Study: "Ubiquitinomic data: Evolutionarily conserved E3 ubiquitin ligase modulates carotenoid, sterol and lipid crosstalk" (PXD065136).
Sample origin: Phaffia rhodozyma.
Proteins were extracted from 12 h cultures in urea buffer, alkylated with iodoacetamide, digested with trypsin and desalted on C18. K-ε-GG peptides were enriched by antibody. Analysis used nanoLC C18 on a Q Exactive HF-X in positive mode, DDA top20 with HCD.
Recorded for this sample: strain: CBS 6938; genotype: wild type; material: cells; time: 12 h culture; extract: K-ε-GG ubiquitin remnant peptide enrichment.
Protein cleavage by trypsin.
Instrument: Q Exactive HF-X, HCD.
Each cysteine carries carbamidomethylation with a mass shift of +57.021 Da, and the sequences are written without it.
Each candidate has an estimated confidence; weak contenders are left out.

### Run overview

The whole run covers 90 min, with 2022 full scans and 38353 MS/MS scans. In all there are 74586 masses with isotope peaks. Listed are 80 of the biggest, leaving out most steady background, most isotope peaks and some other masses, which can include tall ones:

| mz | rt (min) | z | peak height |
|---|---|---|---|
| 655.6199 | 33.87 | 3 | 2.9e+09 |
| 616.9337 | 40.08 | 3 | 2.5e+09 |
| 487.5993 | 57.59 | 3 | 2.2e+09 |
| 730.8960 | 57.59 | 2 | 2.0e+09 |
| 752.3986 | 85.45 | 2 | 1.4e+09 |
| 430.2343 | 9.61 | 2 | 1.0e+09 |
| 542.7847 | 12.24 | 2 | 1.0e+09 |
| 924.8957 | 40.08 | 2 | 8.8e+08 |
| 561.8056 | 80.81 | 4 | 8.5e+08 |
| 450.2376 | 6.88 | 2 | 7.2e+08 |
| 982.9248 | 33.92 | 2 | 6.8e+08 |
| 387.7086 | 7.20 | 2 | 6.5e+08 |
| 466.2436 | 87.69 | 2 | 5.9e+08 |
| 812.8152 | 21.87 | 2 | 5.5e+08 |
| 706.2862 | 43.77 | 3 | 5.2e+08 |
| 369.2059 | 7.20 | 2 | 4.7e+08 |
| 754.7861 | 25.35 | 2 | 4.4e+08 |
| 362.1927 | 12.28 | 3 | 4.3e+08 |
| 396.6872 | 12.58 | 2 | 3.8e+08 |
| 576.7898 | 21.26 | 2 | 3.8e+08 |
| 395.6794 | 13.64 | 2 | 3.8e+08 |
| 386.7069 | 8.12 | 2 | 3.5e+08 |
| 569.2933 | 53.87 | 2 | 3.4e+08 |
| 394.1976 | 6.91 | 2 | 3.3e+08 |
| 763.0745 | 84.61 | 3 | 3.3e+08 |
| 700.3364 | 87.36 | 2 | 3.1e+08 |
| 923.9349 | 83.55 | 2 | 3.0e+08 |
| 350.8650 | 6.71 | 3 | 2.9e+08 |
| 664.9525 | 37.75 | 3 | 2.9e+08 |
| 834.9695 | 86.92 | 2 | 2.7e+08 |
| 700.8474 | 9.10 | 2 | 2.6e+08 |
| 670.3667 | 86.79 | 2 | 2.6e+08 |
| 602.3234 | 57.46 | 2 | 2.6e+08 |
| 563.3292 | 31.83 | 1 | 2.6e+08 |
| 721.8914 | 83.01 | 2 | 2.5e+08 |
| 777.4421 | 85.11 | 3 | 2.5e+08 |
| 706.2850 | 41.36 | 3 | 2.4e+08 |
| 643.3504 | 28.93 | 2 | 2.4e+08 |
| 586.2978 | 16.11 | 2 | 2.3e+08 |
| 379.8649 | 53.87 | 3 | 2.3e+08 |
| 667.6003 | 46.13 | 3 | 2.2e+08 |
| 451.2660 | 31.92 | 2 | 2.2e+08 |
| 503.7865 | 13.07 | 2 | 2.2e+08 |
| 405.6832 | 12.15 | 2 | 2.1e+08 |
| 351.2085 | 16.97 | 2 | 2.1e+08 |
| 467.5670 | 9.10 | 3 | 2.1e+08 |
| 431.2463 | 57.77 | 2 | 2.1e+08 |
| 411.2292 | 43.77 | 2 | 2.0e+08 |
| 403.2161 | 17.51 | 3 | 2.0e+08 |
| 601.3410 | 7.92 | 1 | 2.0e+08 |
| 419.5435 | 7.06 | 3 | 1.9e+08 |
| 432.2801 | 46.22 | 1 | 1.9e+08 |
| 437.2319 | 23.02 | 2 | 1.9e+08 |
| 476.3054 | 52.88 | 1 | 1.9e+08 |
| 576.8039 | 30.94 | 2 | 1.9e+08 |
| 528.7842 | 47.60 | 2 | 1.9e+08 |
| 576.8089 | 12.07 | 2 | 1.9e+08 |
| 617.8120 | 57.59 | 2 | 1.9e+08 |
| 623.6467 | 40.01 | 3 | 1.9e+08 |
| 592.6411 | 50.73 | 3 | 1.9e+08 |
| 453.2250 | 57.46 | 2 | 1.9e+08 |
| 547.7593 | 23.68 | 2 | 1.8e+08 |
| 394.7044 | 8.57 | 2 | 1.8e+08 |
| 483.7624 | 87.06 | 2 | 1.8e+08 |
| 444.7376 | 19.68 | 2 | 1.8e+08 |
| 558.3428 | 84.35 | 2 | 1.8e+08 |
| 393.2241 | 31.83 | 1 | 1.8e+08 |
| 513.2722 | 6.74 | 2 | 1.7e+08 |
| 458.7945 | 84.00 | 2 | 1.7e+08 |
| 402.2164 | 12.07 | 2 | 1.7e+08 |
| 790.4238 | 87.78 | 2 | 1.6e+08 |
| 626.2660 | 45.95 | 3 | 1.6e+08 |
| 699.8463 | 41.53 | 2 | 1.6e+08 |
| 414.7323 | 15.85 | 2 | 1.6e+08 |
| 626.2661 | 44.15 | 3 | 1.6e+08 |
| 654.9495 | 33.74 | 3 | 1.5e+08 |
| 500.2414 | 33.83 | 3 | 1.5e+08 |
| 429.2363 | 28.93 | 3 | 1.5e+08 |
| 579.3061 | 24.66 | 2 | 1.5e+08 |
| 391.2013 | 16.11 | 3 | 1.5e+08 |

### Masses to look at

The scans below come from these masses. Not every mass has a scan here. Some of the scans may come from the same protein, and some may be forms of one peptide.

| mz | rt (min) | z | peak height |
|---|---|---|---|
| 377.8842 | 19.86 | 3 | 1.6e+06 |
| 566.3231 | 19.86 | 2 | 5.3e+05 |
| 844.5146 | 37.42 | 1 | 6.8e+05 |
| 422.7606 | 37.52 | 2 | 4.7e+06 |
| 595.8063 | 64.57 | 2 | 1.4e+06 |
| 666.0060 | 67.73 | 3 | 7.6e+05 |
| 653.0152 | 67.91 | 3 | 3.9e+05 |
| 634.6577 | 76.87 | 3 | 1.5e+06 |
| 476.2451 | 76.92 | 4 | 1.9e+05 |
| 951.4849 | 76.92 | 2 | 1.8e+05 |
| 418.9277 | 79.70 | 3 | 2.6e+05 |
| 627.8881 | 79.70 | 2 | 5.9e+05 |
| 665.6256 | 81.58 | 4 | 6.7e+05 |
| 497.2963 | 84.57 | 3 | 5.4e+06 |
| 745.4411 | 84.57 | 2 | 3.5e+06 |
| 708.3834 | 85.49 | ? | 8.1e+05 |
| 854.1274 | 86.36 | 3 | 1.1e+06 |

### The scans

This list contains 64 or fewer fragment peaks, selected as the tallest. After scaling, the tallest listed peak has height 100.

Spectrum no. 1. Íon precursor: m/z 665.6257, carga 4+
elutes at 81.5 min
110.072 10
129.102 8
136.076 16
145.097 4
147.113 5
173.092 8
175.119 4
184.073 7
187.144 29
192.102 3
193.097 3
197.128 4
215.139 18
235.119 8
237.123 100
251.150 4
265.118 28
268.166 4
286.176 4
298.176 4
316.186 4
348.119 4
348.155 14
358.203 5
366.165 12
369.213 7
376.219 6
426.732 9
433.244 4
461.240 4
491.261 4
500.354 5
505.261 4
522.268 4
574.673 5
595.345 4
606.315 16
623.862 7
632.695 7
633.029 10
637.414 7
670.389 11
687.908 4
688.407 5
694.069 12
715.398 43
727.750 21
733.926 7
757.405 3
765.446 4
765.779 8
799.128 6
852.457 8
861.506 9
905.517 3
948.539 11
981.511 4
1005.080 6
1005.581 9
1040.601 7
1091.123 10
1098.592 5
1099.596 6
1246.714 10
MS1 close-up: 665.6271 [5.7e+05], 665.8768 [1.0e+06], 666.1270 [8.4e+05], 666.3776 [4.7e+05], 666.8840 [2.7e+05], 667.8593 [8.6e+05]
What it could be:
  TYTLTALSSPHIKPIAIHPIEGATK	confident, 99%
Protein: Nucleoporin Pom152 (A0A0F7SLL8, Phaffia rhodozyma)
Matched peaks: 147.113 -> y1 | 376.219 -> y4 | 505.261 -> y5 | 715.398 -> y7 | 358.203 -> y7(2+) | 852.457 -> y8 | 426.732 -> y8(2+) | 1246.714 -> y12 | 623.862 -> y12(2+) | 687.908 -> y13(2+) | 861.506 -> y16(2+) | 574.673 -> y16(3+) | 948.539 -> y18(2+) | 632.695 -> y18(3+) | 1005.080 -> y19(2+) | 670.389 -> y19(3+) | 1040.601 -> y20(2+) | 694.069 -> y20(3+) | 1091.123 -> y21(2+) | 727.750 -> y21(3+) | 765.446 -> y22(3+) | 799.128 -> y23(3+) | 265.118 -> b2 | 366.165 -> b3 | 129.102 -> y1-H2O | 348.155 -> b3-H2O | 461.240 -> b4-H2O | 237.123 -> a2 | 145.097 -> internal TA-CO | 173.092 -> internal TA | 187.144 -> internal TL-CO | 197.128 -> internal TL-H2O | 215.139 -> internal TL | 235.119 -> internal PH | 251.150 -> internal HI | 268.166 -> internal LTA-H2O | 286.176 -> internal LTA | 298.176 -> internal TLT-H2O | 316.186 -> internal TLT | 110.072 -> immonium H | 136.076 -> immonium Y | 633.029 -> y18(3+)+i | 688.407 -> y13(2+)+i | 765.779 -> y22(3+)+i | 1005.581 -> y19(2+)+i

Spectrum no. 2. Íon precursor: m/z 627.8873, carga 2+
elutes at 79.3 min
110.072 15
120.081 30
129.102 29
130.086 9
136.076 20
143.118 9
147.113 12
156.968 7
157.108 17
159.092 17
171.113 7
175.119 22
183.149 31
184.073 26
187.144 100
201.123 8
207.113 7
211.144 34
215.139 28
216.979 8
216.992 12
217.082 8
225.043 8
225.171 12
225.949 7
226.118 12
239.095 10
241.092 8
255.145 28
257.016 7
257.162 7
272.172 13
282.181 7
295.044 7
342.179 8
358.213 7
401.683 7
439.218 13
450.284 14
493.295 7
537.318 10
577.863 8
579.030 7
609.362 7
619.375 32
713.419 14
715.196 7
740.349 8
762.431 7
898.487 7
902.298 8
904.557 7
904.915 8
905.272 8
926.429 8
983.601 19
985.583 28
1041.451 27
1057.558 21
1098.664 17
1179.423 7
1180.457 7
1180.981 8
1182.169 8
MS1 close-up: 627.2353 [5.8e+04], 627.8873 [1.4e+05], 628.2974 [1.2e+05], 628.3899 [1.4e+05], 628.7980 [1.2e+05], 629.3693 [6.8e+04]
What it could be:
  RIPLYLLNPR	fairly confident, 90%
Protein: Puf family RNA-binding protein (A0A0F7SER2, Phaffia rhodozyma)
Matched peaks: 175.119 -> y1 | 272.172 -> y2 | 985.583 -> y8 | 493.295 -> y8(2+) | 1098.664 -> y9 | 983.601 -> b8 | 157.108 -> y1-H2O | 255.145 -> y2-NH3 | 619.375 -> p-NH3(2+) | 136.076 -> immonium Y

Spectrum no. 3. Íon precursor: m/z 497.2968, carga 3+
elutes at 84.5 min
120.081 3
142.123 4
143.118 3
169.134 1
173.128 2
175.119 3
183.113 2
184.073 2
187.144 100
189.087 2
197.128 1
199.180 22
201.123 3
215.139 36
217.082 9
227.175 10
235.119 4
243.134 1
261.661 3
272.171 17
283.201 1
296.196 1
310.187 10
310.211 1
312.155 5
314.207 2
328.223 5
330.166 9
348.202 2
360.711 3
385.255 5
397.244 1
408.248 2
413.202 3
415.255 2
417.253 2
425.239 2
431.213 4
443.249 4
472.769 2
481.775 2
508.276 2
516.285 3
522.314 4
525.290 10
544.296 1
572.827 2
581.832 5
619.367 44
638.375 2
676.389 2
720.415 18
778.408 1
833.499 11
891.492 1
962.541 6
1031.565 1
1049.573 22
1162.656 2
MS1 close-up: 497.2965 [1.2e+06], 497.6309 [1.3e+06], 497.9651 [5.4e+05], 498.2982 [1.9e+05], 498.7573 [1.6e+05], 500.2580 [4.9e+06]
What it could be:
  TIILSELTPHIPR	confident, 99%
Protein: Puf family RNA-binding protein (A0A0F7SER2, Phaffia rhodozyma)
Matched peaks: 175.119 -> y1 | 272.171 -> y2 | 385.255 -> y3 | 522.314 -> y4 | 261.661 -> y4(2+) | 619.367 -> y5 | 310.187 -> y5(2+) | 720.415 -> y6 | 360.711 -> y6(2+) | 833.499 -> y7 | 417.253 -> y7(2+) | 962.541 -> y8 | 481.775 -> y8(2+) | 1049.573 -> y9 | 525.290 -> y9(2+) | 1162.656 -> y10 | 581.832 -> y10(2+) | 638.375 -> y11(2+) | 215.139 -> b2 | 328.223 -> b3 | 408.248 -> y7-H2O(2+) | 472.769 -> y8-H2O(2+) | 1031.565 -> y9-H2O | 516.285 -> y9-H2O(2+) | 572.827 -> y10-H2O(2+) | 197.128 -> b2-H2O | 310.211 -> b3-H2O | 187.144 -> a2 | 173.128 -> internal LS-CO | 183.113 -> internal LS-H2O | 189.087 -> internal SE-CO | 199.180 -> internal II-CO | 201.123 -> internal LS | 217.082 -> internal SE | 227.175 -> internal II | 235.119 -> internal PH | 243.134 -> internal EL | 296.196 -> internal ILS-H2O | 312.155 -> internal LSE-H2O | 314.207 -> internal ILS | 330.166 -> internal LSE | 348.202 -> internal PHI | 431.213 -> internal SELT | 443.249 -> internal ILSE

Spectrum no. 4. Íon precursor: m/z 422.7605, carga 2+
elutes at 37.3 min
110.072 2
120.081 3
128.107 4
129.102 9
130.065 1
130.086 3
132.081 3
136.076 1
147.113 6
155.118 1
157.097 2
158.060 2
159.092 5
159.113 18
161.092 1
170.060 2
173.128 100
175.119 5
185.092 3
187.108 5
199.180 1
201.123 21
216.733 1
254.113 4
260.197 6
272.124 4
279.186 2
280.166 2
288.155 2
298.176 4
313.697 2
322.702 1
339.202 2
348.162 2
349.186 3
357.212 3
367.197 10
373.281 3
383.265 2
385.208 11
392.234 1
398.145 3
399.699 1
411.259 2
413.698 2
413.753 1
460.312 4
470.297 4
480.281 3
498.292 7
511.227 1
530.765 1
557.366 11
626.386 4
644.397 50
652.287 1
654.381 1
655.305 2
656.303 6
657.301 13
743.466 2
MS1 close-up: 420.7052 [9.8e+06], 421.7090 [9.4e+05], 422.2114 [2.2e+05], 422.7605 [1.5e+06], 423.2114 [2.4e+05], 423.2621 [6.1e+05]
What it could be:
  TVSPSLIK	confident, 99%
Protein: Puf family RNA-binding protein (A0A0F7SER2, Phaffia rhodozyma)
Matched peaks: 147.113 -> y1 | 260.197 -> y2 | 373.281 -> y3 | 460.312 -> y4 | 557.366 -> y5 | 279.186 -> y5(2+) | 644.397 -> y6 | 322.702 -> y6(2+) | 743.466 -> y7 | 201.123 -> b2 | 288.155 -> b3 | 385.208 -> b4 | 129.102 -> y1-H2O | 130.086 -> y1-NH3 | 626.386 -> y6-H2O | 313.697 -> y6-H2O(2+) | 367.197 -> b4-H2O | 173.128 -> a2 | 357.212 -> a4 | 413.753 -> p-H2O(2+) | 157.097 -> internal SP-CO | 159.113 -> internal VS-CO | 185.092 -> internal SP | 187.108 -> internal VS | 254.113 -> internal SPS-H2O | 272.124 -> internal SPS | 280.166 -> internal PSL-H2O | 298.176 -> internal PSL | 411.259 -> internal PSLI

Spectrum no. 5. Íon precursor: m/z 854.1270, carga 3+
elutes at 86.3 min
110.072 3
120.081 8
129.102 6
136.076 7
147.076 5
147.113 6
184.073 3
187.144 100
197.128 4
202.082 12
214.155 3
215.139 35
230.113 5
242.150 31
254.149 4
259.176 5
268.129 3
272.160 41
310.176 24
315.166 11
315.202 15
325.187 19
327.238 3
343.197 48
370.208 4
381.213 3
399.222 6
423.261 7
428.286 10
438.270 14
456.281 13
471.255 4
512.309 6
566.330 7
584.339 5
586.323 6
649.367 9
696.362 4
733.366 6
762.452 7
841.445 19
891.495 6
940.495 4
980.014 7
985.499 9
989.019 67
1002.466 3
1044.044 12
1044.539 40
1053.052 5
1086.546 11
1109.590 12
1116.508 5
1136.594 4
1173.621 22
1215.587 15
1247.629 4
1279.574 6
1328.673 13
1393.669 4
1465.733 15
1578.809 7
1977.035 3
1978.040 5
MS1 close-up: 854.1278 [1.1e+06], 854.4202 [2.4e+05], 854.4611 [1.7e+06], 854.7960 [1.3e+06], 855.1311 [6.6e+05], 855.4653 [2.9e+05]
What it could be:
  TLGAIQPSTILHLETGSPGTYIYK	confident, 99%
Protein: Nucleoporin Pom152 (A0A0F7SLL8, Phaffia rhodozyma)
Matched peaks: 147.113 -> y1 | 310.176 -> y2 | 423.261 -> y3 | 586.323 -> y4 | 841.445 -> y7 | 985.499 -> y9 | 1086.546 -> y10 | 1215.587 -> y11 | 1328.673 -> y12 | 1465.733 -> y13 | 733.366 -> y13(2+) | 1578.809 -> y14 | 940.495 -> y17(2+) | 1977.035 -> y18 | 989.019 -> y18(2+) | 1053.052 -> y19(2+) | 1109.590 -> y20(2+) | 1173.621 -> y22(2+) | 215.139 -> b2 | 272.160 -> b3 | 343.197 -> b4 | 456.281 -> b5 | 584.339 -> b6 | 129.102 -> y1-H2O | 147.076 -> y2-NH3(2+) | 980.014 -> y18-H2O(2+) | 1044.044 -> y19-H2O(2+) | 1044.539 -> y19-NH3(2+) | 1136.594 -> y21-NH3(2+) | 197.128 -> b2-H2O | 254.149 -> b3-H2O | 325.187 -> b4-H2O | 438.270 -> b5-H2O | 566.330 -> b6-H2O | 187.144 -> a2 | 315.202 -> a4 | 428.286 -> a5 | 214.155 -> internal IQ-CO | 242.150 -> internal IQ | 370.208 -> internal GAIQ | 399.222 -> internal PSTI | 512.309 -> internal PSTIL | 649.367 -> internal PSTILH | 110.072 -> immonium H | 136.076 -> immonium Y | 1978.040 -> y18+i

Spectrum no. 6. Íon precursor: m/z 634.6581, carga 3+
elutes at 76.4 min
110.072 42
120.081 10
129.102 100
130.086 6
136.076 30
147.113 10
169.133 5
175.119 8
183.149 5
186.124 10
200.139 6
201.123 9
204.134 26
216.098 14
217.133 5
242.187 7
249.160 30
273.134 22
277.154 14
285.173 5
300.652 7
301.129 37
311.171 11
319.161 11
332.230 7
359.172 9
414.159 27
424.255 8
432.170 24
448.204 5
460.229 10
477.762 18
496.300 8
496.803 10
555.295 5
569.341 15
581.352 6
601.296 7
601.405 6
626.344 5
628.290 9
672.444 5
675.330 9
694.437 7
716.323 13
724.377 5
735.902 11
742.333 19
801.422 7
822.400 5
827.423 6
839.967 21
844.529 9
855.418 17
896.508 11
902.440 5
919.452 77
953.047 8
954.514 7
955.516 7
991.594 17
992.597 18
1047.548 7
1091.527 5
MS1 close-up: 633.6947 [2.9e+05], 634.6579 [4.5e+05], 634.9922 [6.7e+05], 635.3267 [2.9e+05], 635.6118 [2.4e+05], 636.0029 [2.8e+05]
What it could be:
  HYMPVNLKPFNLEN(+0.98)GK	confident, 99%
Protein: Uricase (A0A0F7SNW7, Phaffia rhodozyma)
Matched peaks: 147.113 -> y1 | 204.134 -> y2 | 319.161 -> y3 | 448.204 -> y4 | 675.330 -> y6 | 822.400 -> y7 | 919.452 -> y8 | 460.229 -> y8(2+) | 1047.548 -> y9 | 735.902 -> y13(2+) | 801.422 -> y14(2+) | 301.129 -> b2 | 432.170 -> b3 | 628.290 -> b5 | 742.333 -> b6 | 855.418 -> b7 | 129.102 -> y1-H2O | 130.086 -> y1-NH3 | 186.124 -> y2-H2O | 414.159 -> b3-H2O | 273.134 -> a2 | 827.423 -> a7 | 242.187 -> internal LK | 311.171 -> internal PVN | 359.172 -> internal PFN | 424.255 -> internal PVNL | 601.296 -> internal PFNLE | 716.323 -> internal PFNLEN(+0.98) | 110.072 -> immonium H | 120.081 -> immonium F | 136.076 -> immonium Y

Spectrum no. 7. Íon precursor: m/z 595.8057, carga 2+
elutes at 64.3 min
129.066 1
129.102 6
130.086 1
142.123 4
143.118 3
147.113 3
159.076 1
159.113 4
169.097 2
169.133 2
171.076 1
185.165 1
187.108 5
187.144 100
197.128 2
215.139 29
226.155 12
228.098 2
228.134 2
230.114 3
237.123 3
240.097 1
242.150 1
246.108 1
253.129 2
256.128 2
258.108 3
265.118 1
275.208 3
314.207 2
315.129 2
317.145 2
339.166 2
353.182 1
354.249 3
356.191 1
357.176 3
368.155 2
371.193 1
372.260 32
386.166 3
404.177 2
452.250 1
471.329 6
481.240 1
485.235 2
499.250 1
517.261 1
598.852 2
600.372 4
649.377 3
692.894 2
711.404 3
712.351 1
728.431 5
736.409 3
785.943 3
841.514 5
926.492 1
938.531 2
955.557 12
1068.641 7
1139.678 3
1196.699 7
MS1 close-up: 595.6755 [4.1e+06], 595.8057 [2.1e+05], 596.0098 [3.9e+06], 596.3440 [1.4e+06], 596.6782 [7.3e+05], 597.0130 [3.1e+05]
What it could be: no reliable match

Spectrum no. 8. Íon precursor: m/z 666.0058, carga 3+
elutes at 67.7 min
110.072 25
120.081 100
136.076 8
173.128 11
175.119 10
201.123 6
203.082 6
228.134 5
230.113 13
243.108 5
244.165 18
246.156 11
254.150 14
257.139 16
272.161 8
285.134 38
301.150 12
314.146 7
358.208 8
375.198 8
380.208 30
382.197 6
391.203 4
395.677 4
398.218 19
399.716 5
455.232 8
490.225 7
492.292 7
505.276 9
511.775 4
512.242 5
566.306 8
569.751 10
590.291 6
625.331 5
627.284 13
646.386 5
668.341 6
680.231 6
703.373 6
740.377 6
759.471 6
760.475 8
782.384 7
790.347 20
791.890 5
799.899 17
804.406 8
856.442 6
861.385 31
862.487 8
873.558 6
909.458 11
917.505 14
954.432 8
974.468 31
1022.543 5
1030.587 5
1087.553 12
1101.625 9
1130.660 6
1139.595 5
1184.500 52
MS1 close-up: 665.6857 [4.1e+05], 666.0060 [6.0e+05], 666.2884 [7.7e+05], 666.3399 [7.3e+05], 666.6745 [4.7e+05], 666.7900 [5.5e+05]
What it could be:
  HFIPATNQLLAYHDEAR	confident, 99%
Protein: Puf family RNA-binding protein (A0A0F7SER2, Phaffia rhodozyma)
Matched peaks: 175.119 -> y1 | 246.156 -> y2 | 375.198 -> y3 | 490.225 -> y4 | 627.284 -> y5 | 314.146 -> y5(2+) | 790.347 -> y6 | 395.677 -> y6(2+) | 861.385 -> y7 | 974.468 -> y8 | 1087.553 -> y9 | 799.899 -> y14(2+) | 856.442 -> y15(2+) | 285.134 -> b2 | 398.218 -> b3 | 566.306 -> b5 | 391.203 -> b7(2+) | 909.458 -> b8 | 455.232 -> b8(2+) | 1022.543 -> b9 | 511.775 -> b9(2+) | 380.208 -> b3-H2O | 382.197 -> b7-H2O(2+) | 257.139 -> a2 | 243.108 -> internal NQ | 625.331 -> internal PATNQL | 110.072 -> immonium H | 120.081 -> immonium F | 136.076 -> immonium Y

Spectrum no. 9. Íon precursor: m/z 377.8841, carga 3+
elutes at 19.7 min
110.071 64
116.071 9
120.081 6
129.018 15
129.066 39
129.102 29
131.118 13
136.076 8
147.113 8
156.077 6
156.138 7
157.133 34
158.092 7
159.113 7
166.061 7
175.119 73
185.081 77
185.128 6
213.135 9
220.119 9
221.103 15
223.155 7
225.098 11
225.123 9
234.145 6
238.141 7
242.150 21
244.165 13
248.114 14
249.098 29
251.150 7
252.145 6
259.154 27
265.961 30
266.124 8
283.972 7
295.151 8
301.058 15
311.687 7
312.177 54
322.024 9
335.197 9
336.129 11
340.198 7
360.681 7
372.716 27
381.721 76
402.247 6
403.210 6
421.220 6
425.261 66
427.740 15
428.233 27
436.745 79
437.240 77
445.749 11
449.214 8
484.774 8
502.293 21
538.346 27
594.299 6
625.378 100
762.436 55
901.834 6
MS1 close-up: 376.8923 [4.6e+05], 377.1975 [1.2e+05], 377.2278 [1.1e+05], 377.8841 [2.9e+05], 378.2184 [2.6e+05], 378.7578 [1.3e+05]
What it could be:
  GAIQHSIIHR	confident, 99%
Protein: Puf family RNA-binding protein (A0A0F7SER2, Phaffia rhodozyma)
Matched peaks: 175.119 -> y1 | 312.177 -> y2 | 425.261 -> y3 | 213.135 -> y3(2+) | 538.346 -> y4 | 625.378 -> y5 | 762.436 -> y6 | 381.721 -> y6(2+) | 445.749 -> y7(2+) | 502.293 -> y8(2+) | 335.197 -> y8(3+) | 129.066 -> b2 | 242.150 -> b3 | 594.299 -> b6 | 158.092 -> y1-NH3 | 295.151 -> y2-NH3 | 372.716 -> y6-H2O(2+) | 436.745 -> y7-H2O(2+) | 437.240 -> y7-NH3(2+) | 157.133 -> internal AI-CO | 185.128 -> internal AI | 223.155 -> internal IH-CO | 225.098 -> internal HS | 251.150 -> internal IH | 266.124 -> internal QH | 110.071 -> immonium H

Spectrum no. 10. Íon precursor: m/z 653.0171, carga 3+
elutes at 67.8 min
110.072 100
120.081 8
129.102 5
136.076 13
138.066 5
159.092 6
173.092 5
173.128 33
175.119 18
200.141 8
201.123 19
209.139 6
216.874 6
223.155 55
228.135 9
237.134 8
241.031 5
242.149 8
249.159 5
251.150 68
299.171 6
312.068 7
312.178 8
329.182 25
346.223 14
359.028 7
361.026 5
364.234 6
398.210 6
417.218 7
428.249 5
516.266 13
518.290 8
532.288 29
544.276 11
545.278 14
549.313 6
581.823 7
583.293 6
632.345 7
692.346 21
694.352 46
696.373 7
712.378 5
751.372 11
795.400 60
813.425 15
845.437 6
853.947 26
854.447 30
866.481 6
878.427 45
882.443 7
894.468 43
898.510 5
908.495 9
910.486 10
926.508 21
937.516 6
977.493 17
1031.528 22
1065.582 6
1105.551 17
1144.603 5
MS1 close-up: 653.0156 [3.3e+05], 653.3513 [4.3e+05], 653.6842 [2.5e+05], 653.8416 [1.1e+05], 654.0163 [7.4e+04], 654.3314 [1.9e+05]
What it could be:
  HLLGQYTLHVTPYSTAR	confident, 99%
Protein: Nucleoporin Pom152 (A0A0F7SLL8, Phaffia rhodozyma)
Matched peaks: 175.119 -> y1 | 694.352 -> y6 | 795.400 -> y7 | 894.468 -> y8 | 1031.528 -> y9 | 516.266 -> y9(2+) | 1144.603 -> y10 | 853.947 -> y15(2+) | 910.486 -> y16(2+) | 251.150 -> b2 | 364.234 -> b3 | 549.313 -> b5 | 712.378 -> b6 | 813.425 -> b7 | 926.508 -> b8 | 532.288 -> b9(2+) | 581.823 -> b10(2+) | 632.345 -> b11(2+) | 845.437 -> y15-NH3(2+) | 346.223 -> b3-H2O | 908.495 -> b8-H2O | 223.155 -> a2 | 898.510 -> a8 | 173.092 -> internal TA | 209.139 -> internal HV-CO | 237.134 -> internal HV | 299.171 -> internal LGQ | 110.072 -> immonium H | 136.076 -> immonium Y | 854.447 -> y15(2+)+i
Further peaks fit a co-eluting peptide: TVQVWFQNQR, charge 2, m/z 653.34; its peaks: 201.123 -> b2 | 329.182 -> b3 | 417.218 -> y3 | 428.249 -> b4 | 545.278 -> y4 | 692.346 -> y5 | 878.427 -> y6 | 977.493 -> y7 | 1105.551 -> y8

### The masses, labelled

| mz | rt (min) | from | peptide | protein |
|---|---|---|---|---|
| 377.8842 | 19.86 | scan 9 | GAIQHSIIHR | Puf family RNA-binding protein (A0A0F7SER2) |
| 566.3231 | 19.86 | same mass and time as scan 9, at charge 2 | GAIQHSIIHR | Puf family RNA-binding protein (A0A0F7SER2) |
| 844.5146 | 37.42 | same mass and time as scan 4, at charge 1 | TVSPSLIK | Puf family RNA-binding protein (A0A0F7SER2) |
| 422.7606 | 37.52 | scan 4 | TVSPSLIK | Puf family RNA-binding protein (A0A0F7SER2) |
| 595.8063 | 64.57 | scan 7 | not assigned | - |
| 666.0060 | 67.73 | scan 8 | HFIPATNQLLAYHDEAR | Puf family RNA-binding protein (A0A0F7SER2) |
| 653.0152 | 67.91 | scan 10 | HLLGQYTLHVTPYSTAR | Nucleoporin Pom152 (A0A0F7SLL8) |
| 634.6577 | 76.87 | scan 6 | HYMPVNLKPFNLEN(+0.98)GK | Uricase (A0A0F7SNW7) |
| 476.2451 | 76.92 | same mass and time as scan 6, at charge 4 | HYMPVNLKPFNLEN(+0.98)GK | Uricase (A0A0F7SNW7) |
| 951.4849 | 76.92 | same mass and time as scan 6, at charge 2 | HYMPVNLKPFNLEN(+0.98)GK | Uricase (A0A0F7SNW7) |
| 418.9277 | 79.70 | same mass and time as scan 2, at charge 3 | RIPLYLLNPR | Puf family RNA-binding protein (A0A0F7SER2) |
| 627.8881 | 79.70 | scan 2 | RIPLYLLNPR | Puf family RNA-binding protein (A0A0F7SER2) |
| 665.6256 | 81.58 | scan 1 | TYTLTALSSPHIKPIAIHPIEGATK | Nucleoporin Pom152 (A0A0F7SLL8) |
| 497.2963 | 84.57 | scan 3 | TIILSELTPHIPR | Puf family RNA-binding protein (A0A0F7SER2) |
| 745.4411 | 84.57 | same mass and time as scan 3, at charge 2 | TIILSELTPHIPR | Puf family RNA-binding protein (A0A0F7SER2) |
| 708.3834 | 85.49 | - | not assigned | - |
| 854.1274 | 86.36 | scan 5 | TLGAIQPSTILHLETGSPGTYIYK | Nucleoporin Pom152 (A0A0F7SLL8) |

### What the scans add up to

- Scans 1, 5 and 10: 3 peptides of Nucleoporin Pom152 (A0A0F7SLL8, Phaffia rhodozyma). These scans cover residues 149-165, 457-481 and 986-1009 of its 1353 residues.
- Scans 2, 3, 4, 8 and 9: 5 peptides of Puf family RNA-binding protein (A0A0F7SER2, Phaffia rhodozyma). These scans cover residues 237-249, 330-339, 452-461, 465-481 and 499-506 of its 633 residues.